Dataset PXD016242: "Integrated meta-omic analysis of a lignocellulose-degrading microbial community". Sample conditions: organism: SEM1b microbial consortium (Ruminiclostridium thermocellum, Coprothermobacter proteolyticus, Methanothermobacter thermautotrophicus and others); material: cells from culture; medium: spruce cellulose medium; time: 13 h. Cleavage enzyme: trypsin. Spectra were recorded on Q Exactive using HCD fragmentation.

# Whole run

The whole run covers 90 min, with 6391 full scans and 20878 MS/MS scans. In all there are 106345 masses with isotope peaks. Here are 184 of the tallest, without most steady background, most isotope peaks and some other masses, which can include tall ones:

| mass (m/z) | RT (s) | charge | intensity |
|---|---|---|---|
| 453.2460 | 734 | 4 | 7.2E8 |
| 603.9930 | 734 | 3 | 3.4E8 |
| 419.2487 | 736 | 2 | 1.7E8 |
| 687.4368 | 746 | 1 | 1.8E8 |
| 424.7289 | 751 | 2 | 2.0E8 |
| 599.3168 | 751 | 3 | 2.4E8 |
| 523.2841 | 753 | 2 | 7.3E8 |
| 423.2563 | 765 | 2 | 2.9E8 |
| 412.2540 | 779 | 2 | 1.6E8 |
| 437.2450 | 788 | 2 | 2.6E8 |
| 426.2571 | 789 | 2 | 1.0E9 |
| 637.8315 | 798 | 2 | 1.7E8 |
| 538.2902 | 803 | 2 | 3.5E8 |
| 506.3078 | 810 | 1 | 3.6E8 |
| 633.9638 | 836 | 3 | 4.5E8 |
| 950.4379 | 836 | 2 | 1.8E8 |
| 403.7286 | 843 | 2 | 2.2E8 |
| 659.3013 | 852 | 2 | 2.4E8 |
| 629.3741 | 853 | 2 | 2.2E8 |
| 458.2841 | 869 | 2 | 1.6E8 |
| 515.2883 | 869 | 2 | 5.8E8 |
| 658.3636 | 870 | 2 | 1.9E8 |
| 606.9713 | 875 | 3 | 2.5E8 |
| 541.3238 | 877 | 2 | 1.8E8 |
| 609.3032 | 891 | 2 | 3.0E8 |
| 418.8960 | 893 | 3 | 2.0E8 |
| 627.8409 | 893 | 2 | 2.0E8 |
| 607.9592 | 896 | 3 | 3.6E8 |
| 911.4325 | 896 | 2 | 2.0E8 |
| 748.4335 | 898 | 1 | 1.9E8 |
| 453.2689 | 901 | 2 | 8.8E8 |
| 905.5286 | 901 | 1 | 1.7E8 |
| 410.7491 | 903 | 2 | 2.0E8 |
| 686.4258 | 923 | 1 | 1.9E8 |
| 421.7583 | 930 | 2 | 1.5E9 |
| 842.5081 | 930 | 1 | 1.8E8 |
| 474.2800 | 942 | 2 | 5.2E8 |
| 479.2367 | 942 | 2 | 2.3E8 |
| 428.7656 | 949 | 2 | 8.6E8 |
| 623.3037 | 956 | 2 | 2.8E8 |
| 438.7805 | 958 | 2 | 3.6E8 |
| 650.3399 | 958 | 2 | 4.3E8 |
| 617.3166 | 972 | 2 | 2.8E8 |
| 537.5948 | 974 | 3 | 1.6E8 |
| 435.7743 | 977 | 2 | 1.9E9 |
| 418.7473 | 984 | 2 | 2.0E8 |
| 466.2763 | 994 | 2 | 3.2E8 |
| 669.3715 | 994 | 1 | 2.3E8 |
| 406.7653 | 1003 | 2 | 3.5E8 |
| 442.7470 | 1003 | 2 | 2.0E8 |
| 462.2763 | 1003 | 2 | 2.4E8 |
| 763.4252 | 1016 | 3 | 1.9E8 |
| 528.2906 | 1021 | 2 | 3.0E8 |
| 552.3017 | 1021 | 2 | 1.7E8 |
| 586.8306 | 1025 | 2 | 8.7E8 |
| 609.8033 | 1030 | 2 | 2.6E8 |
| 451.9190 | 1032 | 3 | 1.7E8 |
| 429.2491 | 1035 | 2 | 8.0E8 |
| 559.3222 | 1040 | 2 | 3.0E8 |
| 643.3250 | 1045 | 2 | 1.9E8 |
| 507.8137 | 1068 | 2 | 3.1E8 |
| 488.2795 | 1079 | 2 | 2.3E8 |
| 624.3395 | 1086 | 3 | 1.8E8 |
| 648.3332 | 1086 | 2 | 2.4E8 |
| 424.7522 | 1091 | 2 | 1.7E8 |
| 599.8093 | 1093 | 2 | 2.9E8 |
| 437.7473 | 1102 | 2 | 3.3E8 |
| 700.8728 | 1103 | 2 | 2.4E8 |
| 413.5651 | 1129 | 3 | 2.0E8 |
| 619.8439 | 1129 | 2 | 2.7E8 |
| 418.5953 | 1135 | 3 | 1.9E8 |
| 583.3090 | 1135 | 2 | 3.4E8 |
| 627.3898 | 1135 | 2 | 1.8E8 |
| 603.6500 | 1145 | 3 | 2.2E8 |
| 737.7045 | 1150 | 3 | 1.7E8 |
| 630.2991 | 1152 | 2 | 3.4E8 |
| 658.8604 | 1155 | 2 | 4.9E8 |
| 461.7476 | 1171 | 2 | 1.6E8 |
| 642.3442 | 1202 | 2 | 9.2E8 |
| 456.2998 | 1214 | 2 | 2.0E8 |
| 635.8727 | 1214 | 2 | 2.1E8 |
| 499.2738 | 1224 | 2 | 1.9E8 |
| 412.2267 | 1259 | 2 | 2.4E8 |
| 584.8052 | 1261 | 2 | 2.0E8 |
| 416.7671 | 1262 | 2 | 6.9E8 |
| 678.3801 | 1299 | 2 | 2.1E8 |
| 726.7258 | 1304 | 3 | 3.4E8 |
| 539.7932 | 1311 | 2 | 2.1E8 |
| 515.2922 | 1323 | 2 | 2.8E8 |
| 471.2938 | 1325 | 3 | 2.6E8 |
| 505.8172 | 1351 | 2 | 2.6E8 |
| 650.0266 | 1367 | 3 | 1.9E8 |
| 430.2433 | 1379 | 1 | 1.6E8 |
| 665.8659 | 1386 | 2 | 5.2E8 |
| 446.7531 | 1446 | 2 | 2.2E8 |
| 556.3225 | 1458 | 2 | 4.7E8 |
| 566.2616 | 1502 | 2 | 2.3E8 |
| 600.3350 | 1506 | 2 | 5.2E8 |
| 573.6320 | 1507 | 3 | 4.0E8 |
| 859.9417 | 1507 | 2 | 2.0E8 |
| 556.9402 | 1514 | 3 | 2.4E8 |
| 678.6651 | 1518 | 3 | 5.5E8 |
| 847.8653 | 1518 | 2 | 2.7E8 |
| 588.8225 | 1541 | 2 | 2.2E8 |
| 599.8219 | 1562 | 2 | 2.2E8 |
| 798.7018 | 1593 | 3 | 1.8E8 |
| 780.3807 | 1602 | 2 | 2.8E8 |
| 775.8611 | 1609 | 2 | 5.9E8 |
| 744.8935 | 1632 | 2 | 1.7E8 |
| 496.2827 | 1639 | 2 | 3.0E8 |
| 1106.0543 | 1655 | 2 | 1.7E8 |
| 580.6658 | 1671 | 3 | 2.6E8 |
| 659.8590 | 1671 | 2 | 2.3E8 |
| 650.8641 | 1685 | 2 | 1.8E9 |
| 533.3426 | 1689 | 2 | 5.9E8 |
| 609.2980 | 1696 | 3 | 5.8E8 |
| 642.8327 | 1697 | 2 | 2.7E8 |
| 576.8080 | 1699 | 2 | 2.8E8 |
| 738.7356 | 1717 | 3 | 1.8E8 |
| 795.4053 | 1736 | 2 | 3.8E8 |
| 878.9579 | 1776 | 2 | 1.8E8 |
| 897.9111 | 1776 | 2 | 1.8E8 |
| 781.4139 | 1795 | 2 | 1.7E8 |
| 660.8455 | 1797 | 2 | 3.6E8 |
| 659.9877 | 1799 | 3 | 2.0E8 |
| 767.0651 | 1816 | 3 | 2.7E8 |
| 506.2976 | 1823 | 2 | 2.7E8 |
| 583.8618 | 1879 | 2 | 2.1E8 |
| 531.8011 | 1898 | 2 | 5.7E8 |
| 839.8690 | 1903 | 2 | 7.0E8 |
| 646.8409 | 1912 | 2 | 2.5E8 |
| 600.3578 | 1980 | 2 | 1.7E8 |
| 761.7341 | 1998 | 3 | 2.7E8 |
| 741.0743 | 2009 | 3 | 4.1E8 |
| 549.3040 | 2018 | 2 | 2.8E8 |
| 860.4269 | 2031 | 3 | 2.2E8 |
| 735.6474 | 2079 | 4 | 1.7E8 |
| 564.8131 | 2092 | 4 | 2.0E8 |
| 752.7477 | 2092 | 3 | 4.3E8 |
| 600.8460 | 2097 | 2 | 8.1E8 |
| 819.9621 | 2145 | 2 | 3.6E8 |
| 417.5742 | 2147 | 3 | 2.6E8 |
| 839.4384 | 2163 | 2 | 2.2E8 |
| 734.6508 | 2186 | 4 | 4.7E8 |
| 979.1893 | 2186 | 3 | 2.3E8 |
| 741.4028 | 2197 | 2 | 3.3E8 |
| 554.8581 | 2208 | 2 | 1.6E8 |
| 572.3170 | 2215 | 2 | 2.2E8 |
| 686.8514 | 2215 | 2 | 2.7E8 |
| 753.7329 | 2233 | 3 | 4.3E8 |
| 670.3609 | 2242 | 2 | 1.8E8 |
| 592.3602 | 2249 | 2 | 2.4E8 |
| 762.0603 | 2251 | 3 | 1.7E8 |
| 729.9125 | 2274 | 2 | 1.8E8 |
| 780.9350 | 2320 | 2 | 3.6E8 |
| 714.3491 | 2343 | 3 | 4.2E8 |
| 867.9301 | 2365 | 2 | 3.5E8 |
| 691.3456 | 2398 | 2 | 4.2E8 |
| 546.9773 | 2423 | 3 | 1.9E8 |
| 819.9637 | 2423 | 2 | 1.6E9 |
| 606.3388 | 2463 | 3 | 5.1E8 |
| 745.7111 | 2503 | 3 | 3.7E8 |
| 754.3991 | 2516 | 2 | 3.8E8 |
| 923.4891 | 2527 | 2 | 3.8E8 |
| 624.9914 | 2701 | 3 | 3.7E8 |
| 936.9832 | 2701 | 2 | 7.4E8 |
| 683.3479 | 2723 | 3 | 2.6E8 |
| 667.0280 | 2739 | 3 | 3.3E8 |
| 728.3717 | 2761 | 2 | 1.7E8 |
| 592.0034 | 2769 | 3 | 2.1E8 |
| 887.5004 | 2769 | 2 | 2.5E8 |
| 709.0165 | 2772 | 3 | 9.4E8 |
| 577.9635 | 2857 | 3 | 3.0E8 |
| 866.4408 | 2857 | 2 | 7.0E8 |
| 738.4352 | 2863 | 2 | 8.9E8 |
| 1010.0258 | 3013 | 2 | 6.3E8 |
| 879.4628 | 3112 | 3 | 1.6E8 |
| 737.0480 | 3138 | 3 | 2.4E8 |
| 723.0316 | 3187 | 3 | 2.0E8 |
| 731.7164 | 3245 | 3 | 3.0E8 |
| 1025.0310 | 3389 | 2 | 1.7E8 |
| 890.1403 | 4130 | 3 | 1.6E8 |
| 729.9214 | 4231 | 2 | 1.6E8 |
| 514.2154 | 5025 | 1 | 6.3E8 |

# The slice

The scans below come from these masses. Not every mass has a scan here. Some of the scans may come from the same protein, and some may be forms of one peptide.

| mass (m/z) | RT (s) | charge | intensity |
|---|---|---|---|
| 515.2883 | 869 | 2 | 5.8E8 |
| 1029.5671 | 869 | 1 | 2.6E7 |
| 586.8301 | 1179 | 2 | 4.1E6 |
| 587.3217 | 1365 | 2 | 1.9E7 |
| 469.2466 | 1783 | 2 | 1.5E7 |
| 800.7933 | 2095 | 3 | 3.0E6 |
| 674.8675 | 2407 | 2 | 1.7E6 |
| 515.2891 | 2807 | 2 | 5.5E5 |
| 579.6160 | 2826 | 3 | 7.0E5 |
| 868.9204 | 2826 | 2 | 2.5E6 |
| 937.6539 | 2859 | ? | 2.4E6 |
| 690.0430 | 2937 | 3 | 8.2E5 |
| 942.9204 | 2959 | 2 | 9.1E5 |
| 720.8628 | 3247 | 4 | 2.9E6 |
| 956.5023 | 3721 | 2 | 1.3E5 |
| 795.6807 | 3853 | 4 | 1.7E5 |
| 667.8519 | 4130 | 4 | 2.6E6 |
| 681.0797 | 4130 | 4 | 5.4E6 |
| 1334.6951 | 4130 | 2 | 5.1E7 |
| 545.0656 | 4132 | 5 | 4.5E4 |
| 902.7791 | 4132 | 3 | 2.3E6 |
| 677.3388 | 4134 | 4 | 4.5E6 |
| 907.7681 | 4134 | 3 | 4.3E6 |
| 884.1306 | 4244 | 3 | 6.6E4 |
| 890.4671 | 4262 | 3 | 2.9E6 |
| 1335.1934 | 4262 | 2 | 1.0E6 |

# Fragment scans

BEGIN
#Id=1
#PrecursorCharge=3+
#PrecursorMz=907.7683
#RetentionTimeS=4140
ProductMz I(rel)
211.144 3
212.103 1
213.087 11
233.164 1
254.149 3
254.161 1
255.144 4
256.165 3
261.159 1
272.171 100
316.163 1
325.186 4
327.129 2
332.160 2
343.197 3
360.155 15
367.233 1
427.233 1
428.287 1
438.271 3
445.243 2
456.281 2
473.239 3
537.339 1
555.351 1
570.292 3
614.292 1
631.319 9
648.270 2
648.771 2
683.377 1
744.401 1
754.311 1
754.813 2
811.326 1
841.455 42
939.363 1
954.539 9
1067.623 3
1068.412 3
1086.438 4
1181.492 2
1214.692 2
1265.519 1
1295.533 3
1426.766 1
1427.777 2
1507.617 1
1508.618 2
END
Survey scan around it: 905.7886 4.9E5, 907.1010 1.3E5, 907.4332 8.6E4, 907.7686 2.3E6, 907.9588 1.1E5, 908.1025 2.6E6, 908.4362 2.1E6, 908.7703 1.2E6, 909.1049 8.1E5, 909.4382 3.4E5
Candidate: AIASLVSDEELNPDFILPLPFDPR with an iron(III) ion in place of three protons (+52.911 Da); the site is not settled - 90%
Source protein: Malic protein NAD-binding protein (Cthe_0344, A3DCA3, Acetivibrio thermocellus)
Assignments:
- y2, 272.171
- y7, 841.455
- internal PDF, 360.155
- internal PD, 213.087
- y5, 631.319
- y8, 954.539
- b4-18, 325.186
- y2-17, 255.144
- internal LP, 211.144
- y9, 1067.623
- b10, 1068.412
- b12, 1295.533
- internal PLPFD, 570.292
- b3, 256.165
- internal PDFI, 473.239
- b4, 343.197
- b5-18, 438.271
- b11, 1181.492
- b5, 456.281
- b14 13C, 1508.618
- y10, 1214.692
- y12 13C, 1427.777
- internal NPD, 327.129
- y12, 1426.766
- y2-18, 254.161
- y6, 744.401
- internal PDFILP, 683.377
- internal FI-28, 233.164
- b9, 939.363
- internal NP, 212.103
- b14, 1507.617
- b6, 555.351
- a5, 428.287
- b6-18, 537.339
- internal FI, 261.159
- y5^2, 316.163
- y5-17, 614.292

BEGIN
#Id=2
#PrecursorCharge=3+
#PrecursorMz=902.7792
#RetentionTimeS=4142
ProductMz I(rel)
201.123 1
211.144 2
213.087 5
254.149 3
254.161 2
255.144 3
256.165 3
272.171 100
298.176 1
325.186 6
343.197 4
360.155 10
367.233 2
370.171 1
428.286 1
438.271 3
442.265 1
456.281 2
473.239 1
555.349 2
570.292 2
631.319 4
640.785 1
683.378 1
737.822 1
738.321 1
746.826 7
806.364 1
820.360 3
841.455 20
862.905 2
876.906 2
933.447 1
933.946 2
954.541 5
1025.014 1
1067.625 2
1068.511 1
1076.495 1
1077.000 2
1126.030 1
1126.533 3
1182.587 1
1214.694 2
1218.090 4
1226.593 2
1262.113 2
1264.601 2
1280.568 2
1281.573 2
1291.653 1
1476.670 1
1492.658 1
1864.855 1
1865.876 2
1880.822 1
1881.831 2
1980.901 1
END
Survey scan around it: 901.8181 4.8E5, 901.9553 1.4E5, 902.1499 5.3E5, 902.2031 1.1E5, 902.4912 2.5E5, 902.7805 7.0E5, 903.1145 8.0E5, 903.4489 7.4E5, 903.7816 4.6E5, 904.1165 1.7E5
Candidate: AIASLVSDEELNPDFILPLPFDPR with a calcium ion in place of two protons (+37.947 Da) (unlocalised) - 40%
Source protein: Malic protein NAD-binding protein (Cthe_0344, A3DCA3, Acetivibrio thermocellus), if the peptide is right
Assignments:
- y2, 272.171
- y7, 841.455
- internal PDF, 360.155
- b4-18, 325.186
- internal PD, 213.087
- y8, 954.541
- b4, 343.197
- y5, 631.319
- b5-18, 438.271
- y2-17, 255.144
- b3, 256.165
- y19^2 13C, 1126.533
- internal PLPFD, 570.292
- y18^2 13C, 1077.000
- internal LP, 211.144
- b17, 1865.876
- b5, 456.281
- y10, 1214.694
- b12 13C, 1281.573
- b6, 555.349
- y2-18, 254.161
- y9, 1067.625
- b12, 1280.568
- a5, 428.286
- y19^2, 1126.030
- internal PDFI, 473.239
- internal SL, 201.123
- internal PDFILP, 683.378
- y3-17, 370.171
- b14, 1492.658
- y18^2, 1076.495

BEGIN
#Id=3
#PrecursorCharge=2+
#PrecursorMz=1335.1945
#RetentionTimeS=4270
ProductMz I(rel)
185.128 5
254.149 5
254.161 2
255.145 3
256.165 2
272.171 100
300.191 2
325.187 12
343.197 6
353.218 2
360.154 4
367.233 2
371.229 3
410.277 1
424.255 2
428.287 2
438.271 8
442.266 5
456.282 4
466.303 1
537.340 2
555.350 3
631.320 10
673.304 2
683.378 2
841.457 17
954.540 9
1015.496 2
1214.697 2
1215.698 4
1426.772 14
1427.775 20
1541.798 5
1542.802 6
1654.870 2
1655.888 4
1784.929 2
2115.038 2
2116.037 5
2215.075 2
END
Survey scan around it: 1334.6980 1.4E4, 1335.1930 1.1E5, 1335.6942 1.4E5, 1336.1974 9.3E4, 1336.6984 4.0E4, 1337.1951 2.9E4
Against scan 1, this peptide measures about 51.91 Da lighter. Shared peaks include scan 1's b5, b6, y2, y5, y7, y8, y10 and y12.
Candidate: AIASLVSDEELN(+0.98)PDFILPLPFDPR - 98%
Source protein: Malic protein NAD-binding protein (Cthe_0344, A3DCA3, Acetivibrio thermocellus)
Assignments:
- y2, 272.171
- y12 13C, 1427.775
- y7, 841.457
- y12, 1426.772
- b4-18, 325.187
- y5, 631.320
- y8, 954.540
- b5-18, 438.271
- b4, 343.197
- y13 13C, 1542.802
- y13, 1541.798
- b2, 185.128
- internal PDF, 360.154
- b5, 456.282
- b6, 555.350
- internal ASLV, 371.229
- y2-17, 255.145
- b6-18, 537.340
- b10, 1015.496
- y14, 1654.870
- y10, 1214.697
- internal SLV, 300.191
- b3, 256.165
- y2-18, 254.161
- a5, 428.287
- y18, 2115.038
- internal PDFILP, 683.378

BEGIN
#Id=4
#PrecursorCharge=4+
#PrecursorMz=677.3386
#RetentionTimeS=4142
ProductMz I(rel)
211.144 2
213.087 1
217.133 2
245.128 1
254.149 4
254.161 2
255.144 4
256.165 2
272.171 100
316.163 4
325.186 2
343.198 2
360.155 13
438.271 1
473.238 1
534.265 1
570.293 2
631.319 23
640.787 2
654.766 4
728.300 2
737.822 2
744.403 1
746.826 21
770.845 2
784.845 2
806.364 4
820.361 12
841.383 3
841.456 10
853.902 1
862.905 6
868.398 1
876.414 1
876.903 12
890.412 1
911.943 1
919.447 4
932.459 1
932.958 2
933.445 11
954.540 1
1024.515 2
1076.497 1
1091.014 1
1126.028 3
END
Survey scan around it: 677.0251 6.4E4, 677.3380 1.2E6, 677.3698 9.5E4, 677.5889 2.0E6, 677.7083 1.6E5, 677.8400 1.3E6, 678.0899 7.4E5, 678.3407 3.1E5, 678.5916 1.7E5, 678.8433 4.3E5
Candidate: AIASLVSDEELNPDFILPLPFDPR + a calcium ion in place of two protons (+37.947 Da) (site open) - 40%
Source protein: Malic protein NAD-binding protein (Cthe_0344, A3DCA3, Acetivibrio thermocellus), if the peptide is right
Assignments:
- y2, 272.171
- y5, 631.319
- internal PDF, 360.155
- y7, 841.456
- y5^2, 316.163
- y2-17, 255.144
- y19^2, 1126.028
- internal LP, 211.144
- internal PF-28, 217.133
- y2-18, 254.161
- b4-18, 325.186
- b4, 343.198
- internal PLPFD, 570.293
- b3, 256.165
- internal PF, 245.128
- b5-18, 438.271
- y4, 534.265
- y6, 744.403
- internal PD, 213.087
- internal PDFI, 473.238
- y8, 954.540
- y18^2, 1076.497

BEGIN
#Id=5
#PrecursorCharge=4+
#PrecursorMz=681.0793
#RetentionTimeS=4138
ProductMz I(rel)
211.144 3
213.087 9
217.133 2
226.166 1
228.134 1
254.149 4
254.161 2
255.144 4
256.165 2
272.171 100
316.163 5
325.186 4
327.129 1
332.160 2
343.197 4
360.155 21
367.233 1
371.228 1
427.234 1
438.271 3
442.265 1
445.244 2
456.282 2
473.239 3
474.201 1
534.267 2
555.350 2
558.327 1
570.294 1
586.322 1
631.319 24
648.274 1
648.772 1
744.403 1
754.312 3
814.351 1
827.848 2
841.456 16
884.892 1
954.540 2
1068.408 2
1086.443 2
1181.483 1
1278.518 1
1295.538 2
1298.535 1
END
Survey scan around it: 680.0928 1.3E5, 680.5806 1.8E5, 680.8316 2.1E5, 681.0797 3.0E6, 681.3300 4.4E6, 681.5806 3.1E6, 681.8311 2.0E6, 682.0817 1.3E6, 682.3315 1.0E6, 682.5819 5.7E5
The same neutral mass as scan 1, in a different charge state and at about the same time. Recurring here: scan 1's b11, b12, y2, y5, y5^2, y6, y7 and y8.
Candidate: AIASLVSDEELNPDFILPLPFDPR + an iron(III) ion in place of three protons (+52.911 Da) (site open) - 90%
Source protein: Malic protein NAD-binding protein (Cthe_0344, A3DCA3, Acetivibrio thermocellus)
Assignments:
- y2, 272.171
- y5, 631.319
- internal PDF, 360.155
- y7, 841.456
- internal PD, 213.087
- y5^2, 316.163
- b4-18, 325.186
- b4, 343.197
- y2-17, 255.144
- internal PDFI, 473.239
- internal LP, 211.144
- b5-18, 438.271
- b12, 1295.538
- b3, 256.165
- b10, 1068.408
- y8, 954.540
- b5, 456.282
- y4, 534.267
- y2-18, 254.161
- b6, 555.350
- internal ASLV, 371.228
- internal PDFIL, 586.322
- internal PLPFD, 570.294
- b11, 1181.483
- y6, 744.403
- internal LN, 228.134
- internal NPD, 327.129
- internal NPDF, 474.201

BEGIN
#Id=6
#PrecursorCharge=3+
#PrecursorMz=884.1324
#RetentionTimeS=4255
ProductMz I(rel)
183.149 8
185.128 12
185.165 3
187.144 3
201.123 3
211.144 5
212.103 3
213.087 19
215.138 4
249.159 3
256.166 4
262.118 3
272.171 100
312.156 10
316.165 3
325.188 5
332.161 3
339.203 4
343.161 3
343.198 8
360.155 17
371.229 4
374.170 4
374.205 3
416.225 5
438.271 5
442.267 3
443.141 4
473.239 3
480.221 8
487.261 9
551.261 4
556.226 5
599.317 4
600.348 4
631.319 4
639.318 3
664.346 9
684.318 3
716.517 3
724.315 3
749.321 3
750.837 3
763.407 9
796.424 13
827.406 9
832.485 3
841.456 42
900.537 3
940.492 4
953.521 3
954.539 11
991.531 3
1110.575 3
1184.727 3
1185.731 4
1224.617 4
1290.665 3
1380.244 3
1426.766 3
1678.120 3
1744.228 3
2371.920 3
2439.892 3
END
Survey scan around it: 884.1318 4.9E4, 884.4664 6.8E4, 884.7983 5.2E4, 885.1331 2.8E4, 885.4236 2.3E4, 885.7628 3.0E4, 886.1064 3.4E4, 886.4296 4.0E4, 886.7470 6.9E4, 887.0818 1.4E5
Candidate: AIASLVS(-18.01)DEELNPDFILPLPFDPR - 10%; alternatively AIASLVSD(-18.01)EELNPDFILPLPFDPR - 10%; alternatively AIASLVSDE(-18.01)ELNPDFILPLPFDPR - 10%; alternatively AIASLVSDEE(-18.01)LNPDFILPLPFDPR - 10%
The fragments leave the site open.
Source protein: Malic protein NAD-binding protein (Cthe_0344, A3DCA3, Acetivibrio thermocellus), if the peptide is right
Assignments (top candidate):
- y2, 272.171
- y7, 841.456
- internal PD, 213.087
- internal PDF, 360.155
- b2, 185.128
- y8, 954.539
- b4, 343.198
- internal LP-28, 183.149
- b5-18, 438.271
- b4-18, 325.188
- internal LP, 211.144
- b12, 1224.617
- b3, 256.166
- internal ASLV, 371.229
- internal S(-18.01)DEE, 443.141
- y5, 631.319
- y12, 1426.766
- b11, 1110.575
- internal SL, 201.123
- y5^2, 316.165
- internal NP, 212.103
- internal PDFI, 473.239

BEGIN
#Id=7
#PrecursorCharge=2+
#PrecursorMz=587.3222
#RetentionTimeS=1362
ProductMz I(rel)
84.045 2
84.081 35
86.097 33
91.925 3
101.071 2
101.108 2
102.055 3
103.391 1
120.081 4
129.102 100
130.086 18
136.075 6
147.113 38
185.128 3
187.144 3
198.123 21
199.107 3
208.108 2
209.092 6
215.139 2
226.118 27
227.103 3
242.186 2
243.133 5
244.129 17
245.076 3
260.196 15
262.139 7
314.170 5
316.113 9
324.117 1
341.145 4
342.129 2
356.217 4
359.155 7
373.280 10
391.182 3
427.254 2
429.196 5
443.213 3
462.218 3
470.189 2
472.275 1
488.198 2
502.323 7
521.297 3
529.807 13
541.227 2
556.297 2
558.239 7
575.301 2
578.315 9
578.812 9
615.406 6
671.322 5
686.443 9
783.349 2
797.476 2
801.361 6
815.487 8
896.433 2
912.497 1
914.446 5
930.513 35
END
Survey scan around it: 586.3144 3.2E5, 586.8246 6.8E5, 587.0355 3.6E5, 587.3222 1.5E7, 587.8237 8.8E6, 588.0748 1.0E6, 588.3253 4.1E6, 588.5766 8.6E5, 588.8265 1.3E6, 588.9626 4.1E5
Candidate: KN(+0.98)DELEAILK - 50%; alternatively KN(+0.98)DELEIALK - 25%
Two adjacent residues could be the other way round.
Assignments (top candidate):
- y1-18, 129.102
- y1, 147.113
- immonium K-17, 84.081
- y8, 930.513
- immonium L/I, 86.097
- b2-18, 226.118
- y1-17, 130.086
- b2, 244.129
- y2, 260.196
- y3, 373.280
- precursor-17^2, 578.812
- precursor-18^2, 578.315
- y6, 686.443
- y7, 815.487
- b3, 359.155
- b7, 801.361
- internal LEA, 314.170
- b8, 914.446
- internal EL, 243.133
- b3-18, 341.145
- internal DE, 245.076
- b2-17, 227.103
- internal AI, 185.128
- internal ELEA, 443.213
- immonium E, 102.055
- internal EL-28, 215.139
- internal LEAI, 427.254
- y2-18, 242.186
- b8-18, 896.433
- b7-18, 783.349
- y7-18, 797.476
- immonium E-18, 84.045
- b4, 488.198
- b3-17, 342.129
- b4-18, 470.189
- a1, 101.108
- y8-18, 912.497

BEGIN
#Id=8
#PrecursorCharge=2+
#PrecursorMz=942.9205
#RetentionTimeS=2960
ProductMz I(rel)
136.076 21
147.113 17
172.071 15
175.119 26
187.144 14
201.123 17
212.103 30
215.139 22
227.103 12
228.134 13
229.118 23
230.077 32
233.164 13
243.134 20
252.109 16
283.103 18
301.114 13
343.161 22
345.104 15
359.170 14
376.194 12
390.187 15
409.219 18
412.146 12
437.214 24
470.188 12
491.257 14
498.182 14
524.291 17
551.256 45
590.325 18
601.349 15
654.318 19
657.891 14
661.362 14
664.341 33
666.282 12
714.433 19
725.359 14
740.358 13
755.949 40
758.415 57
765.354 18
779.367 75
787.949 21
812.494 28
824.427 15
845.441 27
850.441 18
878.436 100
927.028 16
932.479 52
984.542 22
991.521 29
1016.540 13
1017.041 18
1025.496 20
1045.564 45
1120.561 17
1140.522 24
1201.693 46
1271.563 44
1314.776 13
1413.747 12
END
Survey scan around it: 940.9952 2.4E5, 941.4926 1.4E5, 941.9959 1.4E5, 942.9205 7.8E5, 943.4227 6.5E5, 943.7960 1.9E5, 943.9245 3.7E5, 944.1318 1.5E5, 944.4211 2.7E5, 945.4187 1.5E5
Candidate: GDIDNVMDGDITDFMVK - 90%
Source protein: Peptide chain release factor 2 (prfB, B5Y946, Coprothermobacter proteolyticus)
Assignments:
- y11, 1271.563
- y10, 1140.522
- y9, 1025.496
- y1, 147.113
- y4, 524.291
- b5-17, 498.182
- y6, 740.358

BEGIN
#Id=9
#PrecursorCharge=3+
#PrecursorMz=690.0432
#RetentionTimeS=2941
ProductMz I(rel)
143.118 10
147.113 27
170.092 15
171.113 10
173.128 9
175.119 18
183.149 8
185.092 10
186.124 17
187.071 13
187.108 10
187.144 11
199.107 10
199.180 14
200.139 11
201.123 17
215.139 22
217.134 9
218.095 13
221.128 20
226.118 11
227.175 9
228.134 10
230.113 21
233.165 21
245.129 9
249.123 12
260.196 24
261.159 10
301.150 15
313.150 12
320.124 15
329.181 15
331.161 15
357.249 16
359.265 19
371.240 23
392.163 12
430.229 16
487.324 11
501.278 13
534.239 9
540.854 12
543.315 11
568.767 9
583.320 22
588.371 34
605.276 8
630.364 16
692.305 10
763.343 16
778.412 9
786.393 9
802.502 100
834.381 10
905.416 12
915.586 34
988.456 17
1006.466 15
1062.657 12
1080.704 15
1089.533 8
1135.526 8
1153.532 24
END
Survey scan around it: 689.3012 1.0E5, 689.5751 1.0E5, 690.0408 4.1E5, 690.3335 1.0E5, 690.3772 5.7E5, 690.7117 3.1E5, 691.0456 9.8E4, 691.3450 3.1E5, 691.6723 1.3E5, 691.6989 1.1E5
Candidate: GKDPFM(+15.99)AAATFILTTQVLK - 99%
Source protein: Amidohydrolase subfamily (COPRO5265_1347, B5YA51, Coprothermobacter proteolyticus)
Assignments:
- y7, 802.502
- y8, 915.586
- y5, 588.371
- y1, 147.113
- b11, 1153.532
- y2, 260.196
- internal LT, 215.139
- internal FI-28, 233.165
- internal TQ, 230.113
- internal TF-28, 221.128
- y3, 359.265
- b2, 186.124
- b10-18, 988.456
- internal TTQV, 430.229
- b7, 763.343
- internal TQV, 329.181
- b10, 1006.466
- internal TTQ, 331.161
- b3, 301.150
- internal IL-28, 199.180
- b9, 905.416
- internal TF, 249.123
- internal TTQ-18, 313.150
- internal PFM(+15.99), 392.163
- y9, 1062.657
- y4, 487.324
- internal LT-28, 187.144
- internal QV-28, 200.139
- b8, 834.381
- b6, 692.305
- internal QV, 228.134
- internal FI, 261.159
- internal PFM(+15.99)AA, 534.239
- internal PF-28, 217.134
- internal PF, 245.129
- internal IL, 227.175
- b11-18, 1135.526
- b11-64, 1089.533
- internal PFM(+15.99)AAA, 605.276

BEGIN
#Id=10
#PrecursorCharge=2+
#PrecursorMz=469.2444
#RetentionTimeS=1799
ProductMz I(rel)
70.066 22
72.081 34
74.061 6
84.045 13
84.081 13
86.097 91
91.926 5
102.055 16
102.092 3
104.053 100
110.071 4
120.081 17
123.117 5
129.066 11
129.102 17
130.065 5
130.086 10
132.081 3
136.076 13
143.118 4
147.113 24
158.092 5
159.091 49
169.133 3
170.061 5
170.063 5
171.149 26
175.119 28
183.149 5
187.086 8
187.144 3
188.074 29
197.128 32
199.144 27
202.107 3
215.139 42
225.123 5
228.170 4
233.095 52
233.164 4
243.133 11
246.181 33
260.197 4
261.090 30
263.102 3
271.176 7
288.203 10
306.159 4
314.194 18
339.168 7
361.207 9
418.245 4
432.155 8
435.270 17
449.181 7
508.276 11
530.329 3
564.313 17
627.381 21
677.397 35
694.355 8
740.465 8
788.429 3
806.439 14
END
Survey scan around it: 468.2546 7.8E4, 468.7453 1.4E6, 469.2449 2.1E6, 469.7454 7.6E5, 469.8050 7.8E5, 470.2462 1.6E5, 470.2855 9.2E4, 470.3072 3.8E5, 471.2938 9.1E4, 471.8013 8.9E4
Candidate: MELEFLR - 99%
Source protein: Amidohydrolase subfamily (COPRO5265_1347, B5YA51, Coprothermobacter proteolyticus)
Assignments:
- immonium M, 104.053
- immonium L/I, 86.097
- a2, 233.095
- internal EL-28, 215.139
- y5, 677.397
- b2, 261.090
- y1, 175.119
- y3, 435.270
- y4, 564.313
- immonium F, 120.081
- immonium E, 102.055
- y6, 806.439
- immonium E-18, 84.045
- internal EL, 243.133
- y2, 288.203
- y2-17, 271.176
- y1-17, 158.092
- internal EL-18, 225.123
- y3-17, 418.245
- y6-18, 788.429

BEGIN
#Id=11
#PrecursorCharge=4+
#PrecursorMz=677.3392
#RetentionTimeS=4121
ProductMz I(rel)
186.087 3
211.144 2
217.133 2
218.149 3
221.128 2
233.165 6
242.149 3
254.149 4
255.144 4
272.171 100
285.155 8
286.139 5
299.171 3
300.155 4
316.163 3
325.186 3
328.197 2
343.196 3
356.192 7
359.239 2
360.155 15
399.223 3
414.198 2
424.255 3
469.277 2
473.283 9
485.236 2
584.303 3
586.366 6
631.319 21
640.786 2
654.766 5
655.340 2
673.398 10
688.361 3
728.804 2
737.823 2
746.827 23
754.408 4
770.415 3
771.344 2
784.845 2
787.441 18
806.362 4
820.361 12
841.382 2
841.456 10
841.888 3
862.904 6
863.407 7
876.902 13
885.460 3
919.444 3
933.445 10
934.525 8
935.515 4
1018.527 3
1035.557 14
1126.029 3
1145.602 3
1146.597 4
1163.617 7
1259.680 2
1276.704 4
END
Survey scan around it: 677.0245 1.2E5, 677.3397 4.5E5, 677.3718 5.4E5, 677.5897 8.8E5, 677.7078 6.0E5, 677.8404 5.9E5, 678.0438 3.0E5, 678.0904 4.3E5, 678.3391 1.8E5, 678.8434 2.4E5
Candidate: AIASLVSDEELNPDFILPLPFDPR, carrying a calcium ion in place of two protons (+37.947 Da) at an undetermined site - 40%
Source protein: Malic protein NAD-binding protein (Cthe_0344, A3DCA3, Acetivibrio thermocellus), if the peptide is right
Assignments:
- y2, 272.171
- y5, 631.319
- internal PDF, 360.155
- y7, 841.456
- y2-17, 255.144
- y5^2, 316.163
- b4-18, 325.186
- y19^2, 1126.029
- b4, 343.196

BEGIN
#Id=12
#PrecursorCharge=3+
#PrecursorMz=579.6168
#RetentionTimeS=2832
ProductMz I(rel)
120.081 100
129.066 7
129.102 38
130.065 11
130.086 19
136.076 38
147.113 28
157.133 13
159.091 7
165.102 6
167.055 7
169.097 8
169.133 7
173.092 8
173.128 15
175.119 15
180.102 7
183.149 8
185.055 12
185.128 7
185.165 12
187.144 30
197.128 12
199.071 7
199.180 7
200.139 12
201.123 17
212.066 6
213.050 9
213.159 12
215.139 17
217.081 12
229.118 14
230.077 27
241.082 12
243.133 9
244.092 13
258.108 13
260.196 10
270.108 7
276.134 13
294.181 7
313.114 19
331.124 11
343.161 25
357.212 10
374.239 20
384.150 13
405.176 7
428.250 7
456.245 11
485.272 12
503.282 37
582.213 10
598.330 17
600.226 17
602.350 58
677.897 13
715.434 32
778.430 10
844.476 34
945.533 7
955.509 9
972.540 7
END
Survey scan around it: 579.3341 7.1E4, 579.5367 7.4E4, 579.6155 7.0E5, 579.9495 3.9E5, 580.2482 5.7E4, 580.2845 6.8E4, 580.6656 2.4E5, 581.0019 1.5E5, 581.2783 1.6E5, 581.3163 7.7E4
Candidate: DNTASEFQEIVENIK - 99%
Source protein: Peptide chain release factor 2 (prfB, B5Y946, Coprothermobacter proteolyticus)
Assignments:
- immonium F, 120.081
- y5, 602.350
- y1-18, 129.102
- y4, 503.282
- y7, 844.476
- y6, 715.434
- y1, 147.113
- b2, 230.077
- internal VEN, 343.161
- y3, 374.239
- y1-17, 130.086
- b3-18, 313.114
- internal VE-28, 201.123
- internal EI-28, 215.139
- b6-18, 600.226
- internal VE, 229.118
- b4-18, 384.150
- internal FQ, 276.134
- internal EN, 244.092
- internal QE, 258.108
- internal IV, 213.159
- internal SE, 217.081
- internal IV-28, 185.165
- y4-18, 485.272
- b3, 331.124
- internal IVEN, 456.245
- y2, 260.196
- y3-17, 357.212
- y8-17, 955.509
- b2-17, 213.050
- internal EI, 243.133
- internal TA, 173.092
- internal EFQ, 405.176
- internal SE-18, 199.071
- y8, 972.540
- b2-18, 212.066

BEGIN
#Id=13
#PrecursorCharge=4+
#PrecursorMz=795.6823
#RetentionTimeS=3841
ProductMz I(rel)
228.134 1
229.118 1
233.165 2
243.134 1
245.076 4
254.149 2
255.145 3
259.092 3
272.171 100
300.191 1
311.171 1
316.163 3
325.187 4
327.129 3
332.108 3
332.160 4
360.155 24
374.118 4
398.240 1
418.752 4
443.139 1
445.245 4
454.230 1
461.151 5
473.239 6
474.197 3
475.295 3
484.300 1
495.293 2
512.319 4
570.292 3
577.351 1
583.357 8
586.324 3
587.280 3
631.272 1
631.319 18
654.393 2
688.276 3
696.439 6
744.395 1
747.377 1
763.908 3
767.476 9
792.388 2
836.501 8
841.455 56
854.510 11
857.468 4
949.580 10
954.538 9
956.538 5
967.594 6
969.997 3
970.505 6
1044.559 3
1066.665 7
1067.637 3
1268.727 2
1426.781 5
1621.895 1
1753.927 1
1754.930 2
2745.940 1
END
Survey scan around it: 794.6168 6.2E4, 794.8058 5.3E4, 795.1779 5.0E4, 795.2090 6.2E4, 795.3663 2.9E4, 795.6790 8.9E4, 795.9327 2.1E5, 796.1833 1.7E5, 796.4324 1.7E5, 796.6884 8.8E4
Compared with scan 5, the neutral mass is about 458.41 Da heavier. The peaks in common include scan 5's y2, y5, y5^2, y7 and y8. Moved by the same mass: that scan's b12 to 1753.927 (b17 here).
Candidate: IAAAK(+57.02)AIASLVSDEELNPDFILPLPFDPR - 70%
Source protein: Malic protein NAD-binding protein (Cthe_0344, A3DCA3, Acetivibrio thermocellus), if the peptide is right
Assignments:
- y2, 272.171
- y7, 841.455
- internal PDF, 360.155
- y5, 631.319
- b9, 854.510
- b10-18, 949.580
- b8, 767.476
- y8, 954.538
- b6, 583.357
- b9-18, 836.501
- b11, 1066.665
- b10, 967.594
- b7, 696.439
- internal PDFI, 473.239
- internal SDEE, 461.151
- y12, 1426.781
- b9-18^2, 418.752
- internal DEE, 374.118
- b5, 512.319
- internal LNP, 325.187
- internal DE, 245.076
- internal PLPFD, 570.292
- internal NPDF, 474.197
- y5^2, 316.163
- internal PDFIL, 586.324
- y2-17, 255.145
- b15^2, 763.908
- b10-18^2, 475.295
- internal SDE, 332.108
- internal NPD, 327.129
- internal EE, 259.092
- b17 13C, 1754.930
- b13, 1268.727
- b5-17, 495.293
- internal EL, 243.134
- internal ELNP, 454.230
- b17, 1753.927
- internal LN, 228.134
- b16-18, 1621.895
- internal SLV, 300.191
- b10^2, 484.300
- b12^2, 577.351

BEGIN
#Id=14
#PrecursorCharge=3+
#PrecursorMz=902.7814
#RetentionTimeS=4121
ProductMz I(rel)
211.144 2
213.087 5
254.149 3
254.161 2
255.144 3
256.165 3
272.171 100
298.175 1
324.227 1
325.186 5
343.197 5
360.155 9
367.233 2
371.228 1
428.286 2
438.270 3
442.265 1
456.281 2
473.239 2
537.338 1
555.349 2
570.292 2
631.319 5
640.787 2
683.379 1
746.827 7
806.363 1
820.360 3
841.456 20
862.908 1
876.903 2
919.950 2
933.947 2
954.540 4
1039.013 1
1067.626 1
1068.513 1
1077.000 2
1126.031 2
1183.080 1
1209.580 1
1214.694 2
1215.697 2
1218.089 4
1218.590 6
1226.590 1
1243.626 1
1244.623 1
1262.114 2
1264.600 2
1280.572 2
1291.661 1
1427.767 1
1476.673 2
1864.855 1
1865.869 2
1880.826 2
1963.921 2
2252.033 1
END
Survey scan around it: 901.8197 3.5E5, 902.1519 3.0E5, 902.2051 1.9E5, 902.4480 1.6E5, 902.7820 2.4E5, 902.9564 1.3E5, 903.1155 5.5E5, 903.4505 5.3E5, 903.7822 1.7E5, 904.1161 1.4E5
Candidate: AIASLVSDEELNPDFILPLPFDPR plus a calcium ion in place of two protons (+37.947 Da), site not determined - 40%
Source protein: Malic protein NAD-binding protein (Cthe_0344, A3DCA3, Acetivibrio thermocellus), if the peptide is right
Assignments:
- y2, 272.171
- y7, 841.456
- internal PDF, 360.155
- b4-18, 325.186
- y5, 631.319
- b4, 343.197
- internal PD, 213.087
- y8, 954.540
- b5-18, 438.270
- y2-17, 255.144
- b3, 256.165
- b5, 456.281
- y19^2, 1126.031
- y2-18, 254.161
- b17, 1865.869
- y10 13C, 1215.697
- internal PLPFD, 570.292
- b12, 1280.572
- y10, 1214.694
- a5, 428.286
- b6, 555.349
- internal LP, 211.144
- internal PDFI, 473.239
- y9, 1067.626
- internal ASLV, 371.228
- internal PDFILP, 683.379
- b6-18, 537.338
- internal ILP, 324.227

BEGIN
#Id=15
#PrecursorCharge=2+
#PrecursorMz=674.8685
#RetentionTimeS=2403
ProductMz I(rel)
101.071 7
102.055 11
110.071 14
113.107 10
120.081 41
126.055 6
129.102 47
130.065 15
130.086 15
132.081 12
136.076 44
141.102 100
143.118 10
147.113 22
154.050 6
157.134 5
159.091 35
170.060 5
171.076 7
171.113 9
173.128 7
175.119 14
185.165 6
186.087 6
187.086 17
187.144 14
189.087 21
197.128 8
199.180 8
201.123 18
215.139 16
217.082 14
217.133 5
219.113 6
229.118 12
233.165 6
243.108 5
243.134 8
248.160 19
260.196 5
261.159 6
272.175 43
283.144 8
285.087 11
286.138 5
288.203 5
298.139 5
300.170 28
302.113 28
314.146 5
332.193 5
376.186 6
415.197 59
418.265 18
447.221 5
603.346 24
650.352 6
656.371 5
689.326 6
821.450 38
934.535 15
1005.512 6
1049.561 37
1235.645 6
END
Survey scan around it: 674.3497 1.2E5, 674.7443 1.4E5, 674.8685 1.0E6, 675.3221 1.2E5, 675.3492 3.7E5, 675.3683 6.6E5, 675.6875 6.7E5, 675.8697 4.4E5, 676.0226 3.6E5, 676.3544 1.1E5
Candidate: IWDIFAGQGITK - 99%
Source protein: Phosphopentomutase (drm, U4Q9C7, Tepidanaerobacter acetatoxydans)
Assignments:
- b3, 415.197
- y1-18, 129.102
- a2, 272.175
- immonium F, 120.081
- y8, 821.450
- y10, 1049.561
- immonium W, 159.091
- b2, 300.170
- y6, 603.346
- y1, 147.113
- y2, 248.160
- y4, 418.265
- y1-17, 130.086
- y9, 934.535
- immonium Q, 101.071
- internal DIF, 376.186
- y11, 1235.645
- internal DIFA, 447.221
- y7-18, 656.371
- internal AGQG, 314.146
- internal GQG, 243.108

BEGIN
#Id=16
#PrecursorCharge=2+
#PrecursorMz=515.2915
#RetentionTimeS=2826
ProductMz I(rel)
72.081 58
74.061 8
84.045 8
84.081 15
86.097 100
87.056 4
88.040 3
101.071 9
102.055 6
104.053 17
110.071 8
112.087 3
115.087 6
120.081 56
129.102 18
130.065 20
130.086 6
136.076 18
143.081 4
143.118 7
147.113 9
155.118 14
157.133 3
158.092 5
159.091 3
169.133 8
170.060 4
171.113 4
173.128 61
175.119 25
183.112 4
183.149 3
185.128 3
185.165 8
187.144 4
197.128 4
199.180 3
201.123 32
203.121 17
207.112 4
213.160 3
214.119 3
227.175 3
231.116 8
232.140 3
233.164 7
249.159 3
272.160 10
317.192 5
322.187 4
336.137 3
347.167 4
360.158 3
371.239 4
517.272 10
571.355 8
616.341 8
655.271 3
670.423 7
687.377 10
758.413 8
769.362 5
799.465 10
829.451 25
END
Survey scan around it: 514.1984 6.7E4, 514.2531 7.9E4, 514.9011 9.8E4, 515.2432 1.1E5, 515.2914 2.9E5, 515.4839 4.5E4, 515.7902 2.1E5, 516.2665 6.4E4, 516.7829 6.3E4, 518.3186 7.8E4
Candidate: TVAAAVAEAAR - 90%
Source protein: Malic protein NAD-binding protein (Cthe_0344, A3DCA3, Acetivibrio thermocellus)
Assignments:
- a2, 173.128
- immonium V, 72.081
- b2, 201.123
- y9, 829.451
- y1, 175.119
- b3, 272.160
- y7, 687.377
- y5, 517.272
- y6, 616.341
- immonium E-18, 84.045
- y8, 758.413
- a1, 74.061
- immonium E, 102.055
- y1-17, 158.092
- y3, 317.192
- b2-18, 183.112
- internal AAA, 214.119
- immonium R-17, 112.087

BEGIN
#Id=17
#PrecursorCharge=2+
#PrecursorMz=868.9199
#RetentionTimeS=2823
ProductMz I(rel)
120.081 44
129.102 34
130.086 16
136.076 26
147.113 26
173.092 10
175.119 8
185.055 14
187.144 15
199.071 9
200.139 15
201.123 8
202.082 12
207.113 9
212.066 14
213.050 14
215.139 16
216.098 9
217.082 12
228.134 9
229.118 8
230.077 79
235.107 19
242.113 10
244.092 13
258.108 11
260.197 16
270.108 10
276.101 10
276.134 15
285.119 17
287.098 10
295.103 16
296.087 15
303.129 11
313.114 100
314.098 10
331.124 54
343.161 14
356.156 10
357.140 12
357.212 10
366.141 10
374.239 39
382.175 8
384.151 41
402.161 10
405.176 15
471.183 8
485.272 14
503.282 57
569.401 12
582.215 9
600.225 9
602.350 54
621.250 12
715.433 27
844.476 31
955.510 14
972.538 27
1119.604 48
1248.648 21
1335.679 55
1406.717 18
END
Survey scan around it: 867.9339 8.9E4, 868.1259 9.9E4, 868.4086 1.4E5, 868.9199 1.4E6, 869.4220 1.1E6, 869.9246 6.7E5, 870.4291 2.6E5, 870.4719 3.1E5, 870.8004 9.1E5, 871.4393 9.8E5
Same neutral mass as scan 12, in a different charge state and at about the same time. Shared peaks include that scan's y1, y2, y3, y4, y5, y6, y7 and y8.
Candidate: DNTASEFQEIVENIK - 99%
Source protein: Peptide chain release factor 2 (prfB, B5Y946, Coprothermobacter proteolyticus)
Assignments:
- b3-18, 313.114
- b2, 230.077
- y4, 503.282
- y11, 1335.679
- b3, 331.124
- y5, 602.350
- y9, 1119.604
- immonium F, 120.081
- b4-18, 384.151
- y3, 374.239
- y1-18, 129.102
- y7, 844.476
- y8, 972.538
- y6, 715.433
- y1, 147.113
- y10, 1248.648
- y12, 1406.717
- y2, 260.197
- y1-17, 130.086
- internal FQ, 276.134
- internal EFQ, 405.176
- internal NI-28, 200.139
- y8-17, 955.510
- y4-18, 485.272
- b2-18, 212.066
- internal VEN, 343.161
- b2-17, 213.050
- internal EN, 244.092
- internal SE, 217.082
- a2, 202.082
- internal QE, 258.108
- a3, 303.129
- internal TA, 173.092
- y3-17, 357.212
- b3-17, 314.098
- b4, 402.161
- b6-18, 600.225
- internal NT, 216.098
- internal NI, 228.134
- internal SE-18, 199.071
- b5-18, 471.183
- internal VE, 229.118
- internal VE-28, 201.123

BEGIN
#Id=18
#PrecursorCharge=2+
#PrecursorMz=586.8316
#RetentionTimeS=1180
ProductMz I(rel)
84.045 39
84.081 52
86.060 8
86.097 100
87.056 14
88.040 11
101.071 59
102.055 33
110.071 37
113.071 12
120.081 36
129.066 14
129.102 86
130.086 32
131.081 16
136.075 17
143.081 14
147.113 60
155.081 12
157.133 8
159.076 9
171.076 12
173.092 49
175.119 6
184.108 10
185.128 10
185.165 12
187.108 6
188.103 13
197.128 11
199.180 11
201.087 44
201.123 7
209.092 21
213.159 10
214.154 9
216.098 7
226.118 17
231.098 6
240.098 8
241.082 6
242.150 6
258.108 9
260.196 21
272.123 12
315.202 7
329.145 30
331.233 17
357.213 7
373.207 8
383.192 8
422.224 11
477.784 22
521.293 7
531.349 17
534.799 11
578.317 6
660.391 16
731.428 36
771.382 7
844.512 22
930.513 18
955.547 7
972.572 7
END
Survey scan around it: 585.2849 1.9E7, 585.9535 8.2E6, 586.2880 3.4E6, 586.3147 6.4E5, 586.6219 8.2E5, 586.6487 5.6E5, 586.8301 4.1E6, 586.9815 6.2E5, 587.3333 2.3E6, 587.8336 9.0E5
Candidate: KNDELEIALK - 90%
Source protein: Oxygen sensor histidine kinase NreB (degS, L7VP30, Thermoclostridium stercorarium)
Assignments:
- immonium L/I, 86.097
- y1-18, 129.102
- y1, 147.113
- immonium K-17, 84.081
- immonium E-18, 84.045
- immonium E, 102.055
- y1-17, 130.086
- y2, 260.196
- y8, 930.513
- b2-17, 226.118
- y3, 331.233
- immonium N, 87.056
- immonium D, 88.040
- precursor-17^2, 578.317

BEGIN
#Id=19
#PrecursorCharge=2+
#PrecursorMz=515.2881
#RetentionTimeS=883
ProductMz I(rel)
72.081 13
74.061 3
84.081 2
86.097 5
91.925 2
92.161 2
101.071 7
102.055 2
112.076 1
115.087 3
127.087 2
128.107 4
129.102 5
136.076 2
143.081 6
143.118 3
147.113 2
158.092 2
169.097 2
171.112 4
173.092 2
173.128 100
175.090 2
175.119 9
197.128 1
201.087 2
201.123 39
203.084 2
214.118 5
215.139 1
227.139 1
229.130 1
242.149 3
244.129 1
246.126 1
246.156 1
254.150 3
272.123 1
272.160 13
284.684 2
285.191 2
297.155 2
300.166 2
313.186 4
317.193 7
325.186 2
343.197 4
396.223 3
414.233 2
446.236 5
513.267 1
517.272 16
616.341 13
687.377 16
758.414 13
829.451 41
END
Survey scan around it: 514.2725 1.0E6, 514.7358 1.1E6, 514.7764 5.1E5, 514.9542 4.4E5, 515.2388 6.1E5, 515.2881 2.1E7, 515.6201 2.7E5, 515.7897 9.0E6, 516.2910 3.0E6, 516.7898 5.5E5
The same precursor as scan 16, but 32 min earlier. The peaks in common include scan 16's b3, y1, y3, y5, y6, y7, y8 and y9.
Candidate: TVAAAVAEAAR - 99%
Source protein: Malic protein NAD-binding protein (Cthe_0344, A3DCA3, Acetivibrio thermocellus)
Assignments:
- a2, 173.128
- y9, 829.451
- b2, 201.123
- y5, 517.272
- y7, 687.377
- y6, 616.341
- y8, 758.414
- b3, 272.160
- immonium V, 72.081
- y1, 175.119
- y3, 317.193
- internal AA, 143.081
- internal AAA, 214.118
- y4, 446.236
- internal VAAA, 313.186
- internal VA, 171.112
- b4, 343.197
- internal VA-28, 143.118
- internal VAA, 242.149
- a1, 74.061
- internal AA-28, 115.087
- b3-18, 254.150
- b5-18, 396.223
- b4-18, 325.186
- internal AE-28, 173.092
- immonium E, 102.055
- b5, 414.233
- internal AE, 201.087
- y3-17, 300.166
- y1-17, 158.092
- internal AEA, 272.123
- y2, 246.156
- y2-17, 229.130

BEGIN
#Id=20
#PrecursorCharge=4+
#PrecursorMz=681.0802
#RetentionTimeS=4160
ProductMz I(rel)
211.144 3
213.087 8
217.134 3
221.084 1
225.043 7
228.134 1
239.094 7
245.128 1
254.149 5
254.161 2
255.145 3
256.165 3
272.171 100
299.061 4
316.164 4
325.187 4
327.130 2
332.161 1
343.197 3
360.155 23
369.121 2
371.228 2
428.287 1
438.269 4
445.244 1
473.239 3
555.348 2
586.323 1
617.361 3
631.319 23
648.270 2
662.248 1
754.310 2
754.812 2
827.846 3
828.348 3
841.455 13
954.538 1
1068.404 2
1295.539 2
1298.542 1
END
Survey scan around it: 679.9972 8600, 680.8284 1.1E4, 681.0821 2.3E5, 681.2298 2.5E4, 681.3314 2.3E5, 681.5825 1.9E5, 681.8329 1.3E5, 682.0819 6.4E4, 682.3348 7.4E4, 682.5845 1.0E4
Candidate: AIASLVSDEELNPDFILPLPFDPR with an iron(III) ion in place of three protons (+52.911 Da) (unlocalised) - 40%
Source protein: Malic protein NAD-binding protein (Cthe_0344, A3DCA3, Acetivibrio thermocellus), if the peptide is right
Assignments:
- y2, 272.171
- y5, 631.319
- internal PDF, 360.155
- y7, 841.455
- internal PD, 213.087
- b5-18, 438.269
- y5^2, 316.164
- b4-18, 325.187
- y2-17, 255.145
- b3, 256.165
- internal PF-28, 217.134
- internal LP, 211.144
- b4, 343.197
- internal PDFI, 473.239
- b6, 555.348
- internal ASLV, 371.228
- b12, 1295.539
- y2-18, 254.161
- b10, 1068.404
- internal NPD, 327.130
- internal PDFIL, 586.323
- internal LN, 228.134
- internal PF, 245.128
- y8, 954.538

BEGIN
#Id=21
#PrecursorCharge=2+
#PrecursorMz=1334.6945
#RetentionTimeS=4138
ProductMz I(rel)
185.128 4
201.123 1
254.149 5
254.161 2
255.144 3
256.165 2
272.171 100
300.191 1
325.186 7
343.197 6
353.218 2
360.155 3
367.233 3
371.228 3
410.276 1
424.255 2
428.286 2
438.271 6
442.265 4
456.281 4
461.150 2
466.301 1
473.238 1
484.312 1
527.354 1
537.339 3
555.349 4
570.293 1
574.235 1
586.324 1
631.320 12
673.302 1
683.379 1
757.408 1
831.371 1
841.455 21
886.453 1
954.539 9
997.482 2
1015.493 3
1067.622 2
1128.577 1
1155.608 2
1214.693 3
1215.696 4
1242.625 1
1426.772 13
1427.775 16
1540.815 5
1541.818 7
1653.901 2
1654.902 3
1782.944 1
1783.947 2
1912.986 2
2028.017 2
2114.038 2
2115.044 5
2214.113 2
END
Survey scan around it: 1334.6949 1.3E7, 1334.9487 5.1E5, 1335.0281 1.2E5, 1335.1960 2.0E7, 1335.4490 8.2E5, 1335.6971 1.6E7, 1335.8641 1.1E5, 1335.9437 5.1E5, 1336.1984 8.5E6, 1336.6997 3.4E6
Compared with scan 3, the neutral mass is about 1.00 Da lighter. Recurring here: that scan's b6, b10, y2, y5, y7, y8, y10 and y12. Shifted by that mass: that scan's y13 to 1540.815, y14 to 1653.901, y18 to 2114.038.
Candidate: AIASLVSDEELNPDFILPLPFDPR - 99%
Source protein: Malic protein NAD-binding protein (Cthe_0344, A3DCA3, Acetivibrio thermocellus)
Assignments:
- y2, 272.171
- y7, 841.455
- y12 13C, 1427.775
- y12, 1426.772
- y5, 631.320
- y8, 954.539
- b4-18, 325.186
- y13 13C, 1541.818
- b4, 343.197
- b5-18, 438.271
- y18 13C, 2115.044
- y13, 1540.815
- b5, 456.281
- b6, 555.349
- y10 13C, 1215.696
- b2, 185.128
- y10, 1214.693
- y14 13C, 1654.902
- y2-17, 255.144
- b10, 1015.493
- internal PDF, 360.155
- internal ASLV, 371.228
- b6-18, 537.339
- b3, 256.165
- y18, 2114.038
- a5, 428.286
- y9, 1067.622
- y14, 1653.901
- y2-18, 254.161
- y15 13C, 1783.947
- internal SDEE, 461.150
- b10-18, 997.482
- internal PLPFD, 570.293
- internal SLV, 300.191
- b9, 886.453
- a6, 527.354
- internal PDFI, 473.238
- internal PDFIL, 586.324
- b11, 1128.577
- internal PDFILP, 683.379
- y15, 1782.944
- internal SL, 201.123
- b8, 757.408
- b12, 1242.625

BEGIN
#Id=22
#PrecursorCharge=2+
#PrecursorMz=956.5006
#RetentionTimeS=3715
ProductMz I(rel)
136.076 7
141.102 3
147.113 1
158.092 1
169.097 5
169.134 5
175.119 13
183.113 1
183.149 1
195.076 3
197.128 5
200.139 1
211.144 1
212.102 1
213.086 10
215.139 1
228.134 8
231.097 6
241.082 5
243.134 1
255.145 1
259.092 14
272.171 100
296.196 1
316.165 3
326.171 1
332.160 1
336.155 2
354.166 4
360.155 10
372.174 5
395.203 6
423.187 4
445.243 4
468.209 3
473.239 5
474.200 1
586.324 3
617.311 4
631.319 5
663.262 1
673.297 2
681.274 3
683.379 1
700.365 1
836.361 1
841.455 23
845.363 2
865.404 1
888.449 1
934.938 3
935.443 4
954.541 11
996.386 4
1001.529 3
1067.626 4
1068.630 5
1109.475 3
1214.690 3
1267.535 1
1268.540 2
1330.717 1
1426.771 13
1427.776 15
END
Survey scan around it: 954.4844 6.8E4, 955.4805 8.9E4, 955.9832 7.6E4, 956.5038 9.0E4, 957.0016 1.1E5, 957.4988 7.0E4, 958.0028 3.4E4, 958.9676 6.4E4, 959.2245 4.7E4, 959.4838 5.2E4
Against scan 21, the neutral mass is about 756.39 Da lighter. The peaks in common include scan 21's y2, y5, y7, y8, y9, y10 and y12.
Candidate: EELNPDFILPLPFDPR - 99%
Source protein: Malic protein NAD-binding protein (Cthe_0344, A3DCA3, Acetivibrio thermocellus)
Assignments:
- y2, 272.171
- y7, 841.455
- y12 13C, 1427.776
- b2, 259.092
- y1, 175.119
- y12, 1426.771
- y8, 954.541
- internal PDF, 360.155
- internal PD, 213.086
- internal LN, 228.134
- a2, 231.097
- internal PDFI, 473.239
- y5, 631.319
- b3, 372.174
- b2-18, 241.082
- b3-18, 354.166
- y9, 1067.626
- internal PDFIL, 586.324
- b6-17, 681.274
- b4-18, 468.209
- y10, 1214.690
- b7, 845.363
- y2-17, 255.145
- internal EL, 243.134
- internal EL-28, 215.139
- y1-17, 158.092
- internal NPDF, 474.200
- internal NP, 212.102
- internal LP, 211.144
- internal LP-28, 183.149
- internal PDFILP, 683.379
- internal LN-28, 200.139

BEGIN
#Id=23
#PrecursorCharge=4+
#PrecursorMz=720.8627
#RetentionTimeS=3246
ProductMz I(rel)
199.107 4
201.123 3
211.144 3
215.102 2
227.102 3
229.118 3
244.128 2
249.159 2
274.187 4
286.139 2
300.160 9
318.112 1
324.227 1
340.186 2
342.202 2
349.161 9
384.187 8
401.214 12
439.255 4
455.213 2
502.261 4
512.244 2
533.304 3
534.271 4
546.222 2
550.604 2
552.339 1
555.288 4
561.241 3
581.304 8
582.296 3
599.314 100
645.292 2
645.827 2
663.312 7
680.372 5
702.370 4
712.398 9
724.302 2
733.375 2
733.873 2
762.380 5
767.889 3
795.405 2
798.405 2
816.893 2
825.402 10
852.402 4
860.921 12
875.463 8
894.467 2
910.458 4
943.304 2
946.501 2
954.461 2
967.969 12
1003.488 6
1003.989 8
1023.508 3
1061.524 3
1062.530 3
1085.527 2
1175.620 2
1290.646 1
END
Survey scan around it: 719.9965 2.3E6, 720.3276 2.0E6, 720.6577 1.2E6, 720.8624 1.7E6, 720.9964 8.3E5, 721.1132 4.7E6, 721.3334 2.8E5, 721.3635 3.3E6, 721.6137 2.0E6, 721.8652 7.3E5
Candidate: not identified

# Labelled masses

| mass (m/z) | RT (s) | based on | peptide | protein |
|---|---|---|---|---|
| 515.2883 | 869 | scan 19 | TVAAAVAEAAR | Malic protein NAD-binding protein (A3DCA3) |
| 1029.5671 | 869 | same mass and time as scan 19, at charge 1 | TVAAAVAEAAR | Malic protein NAD-binding protein (A3DCA3) |
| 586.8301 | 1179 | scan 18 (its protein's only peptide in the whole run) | KNDELEIALK | degS (rests on one peptide) |
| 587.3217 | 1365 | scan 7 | KN(+0.98)DELEAILK (only a guess) | - |
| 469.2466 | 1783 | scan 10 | MELEFLR | Amidohydrolase subfamily (B5YA51) |
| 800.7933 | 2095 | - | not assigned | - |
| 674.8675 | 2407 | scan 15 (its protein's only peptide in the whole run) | IWDIFAGQGITK | drm (rests on one peptide) |
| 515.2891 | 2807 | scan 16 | TVAAAVAEAAR | Malic protein NAD-binding protein (A3DCA3) |
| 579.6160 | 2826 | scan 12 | DNTASEFQEIVENIK | prfB |
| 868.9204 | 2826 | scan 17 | DNTASEFQEIVENIK | prfB |
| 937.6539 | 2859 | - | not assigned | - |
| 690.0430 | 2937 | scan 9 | GKDPFM(+15.99)AAATFILTTQVLK | Amidohydrolase subfamily (B5YA51) |
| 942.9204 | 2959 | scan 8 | GDIDNVMDGDITDFMVK | prfB |
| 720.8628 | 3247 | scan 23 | not assigned | - |
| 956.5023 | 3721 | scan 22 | EELNPDFILPLPFDPR | Malic protein NAD-binding protein (A3DCA3) |
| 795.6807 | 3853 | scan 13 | IAAAK(+57.02)AIASLVSDEELNPDFILPLPFDPR (uncertain) | Malic protein NAD-binding protein (A3DCA3), if the peptide is right |
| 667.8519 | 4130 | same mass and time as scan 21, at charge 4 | AIASLVSDEELNPDFILPLPFDPR | Malic protein NAD-binding protein (A3DCA3) |
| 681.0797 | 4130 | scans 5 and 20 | AIASLVSDEELNPDFILPLPFDPR + an iron(III) ion in place of three protons (+52.911 Da) (site open) | Malic protein NAD-binding protein (A3DCA3) |
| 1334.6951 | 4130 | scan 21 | AIASLVSDEELNPDFILPLPFDPR | Malic protein NAD-binding protein (A3DCA3) |
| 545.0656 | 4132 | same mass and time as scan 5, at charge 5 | AIASLVSDEELNPDFILPLPFDPR with an iron(III) ion in place of three protons (+52.911 Da) (unlocalised) | Malic protein NAD-binding protein (A3DCA3) |
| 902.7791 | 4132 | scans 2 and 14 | AIASLVSDEELNPDFILPLPFDPR and a calcium ion in place of two protons (+37.947 Da), position not fixed by the fragments (only a guess) | Malic protein NAD-binding protein (A3DCA3), if the peptide is right |
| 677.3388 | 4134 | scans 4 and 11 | AIASLVSDEELNPDFILPLPFDPR and a calcium ion in place of two protons (+37.947 Da), position not fixed by the fragments (only a guess) | Malic protein NAD-binding protein (A3DCA3), if the peptide is right |
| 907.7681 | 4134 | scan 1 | AIASLVSDEELNPDFILPLPFDPR with an iron(III) ion in place of three protons (+52.911 Da); the site is not settled | Malic protein NAD-binding protein (A3DCA3) |
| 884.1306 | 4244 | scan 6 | AIASLVS(-18.01)DEELNPDFILPLPFDPR (only a guess) | Malic protein NAD-binding protein (A3DCA3), if the peptide is right |
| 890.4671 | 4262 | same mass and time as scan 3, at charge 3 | AIASLVSDEELN(+0.98)PDFILPLPFDPR | Malic protein NAD-binding protein (A3DCA3) |
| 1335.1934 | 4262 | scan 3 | AIASLVSDEELN(+0.98)PDFILPLPFDPR | Malic protein NAD-binding protein (A3DCA3) |

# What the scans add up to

- Scans 1, 3, 5, 16, 19, 21 and 22: 3 peptides of Malic protein NAD-binding protein (Cthe_0344, A3DCA3, Acetivibrio thermocellus). These scans cover residues 346-369 and 373-383 of its 390 residues. Scans 2, 4, 6, 11, 13, 14 and 20 may belong here too.
- Scans 8, 12 and 17: 2 peptides of Peptide chain release factor 2 (prfB, B5Y946, Coprothermobacter proteolyticus). These scans cover residues 11-25 and 342-358 of its 370 residues.
- Scans 9 and 10: 2 peptides of Amidohydrolase subfamily (COPRO5265_1347, B5YA51, Coprothermobacter proteolyticus). These scans cover residues 1-7 and 198-216 of its 385 residues.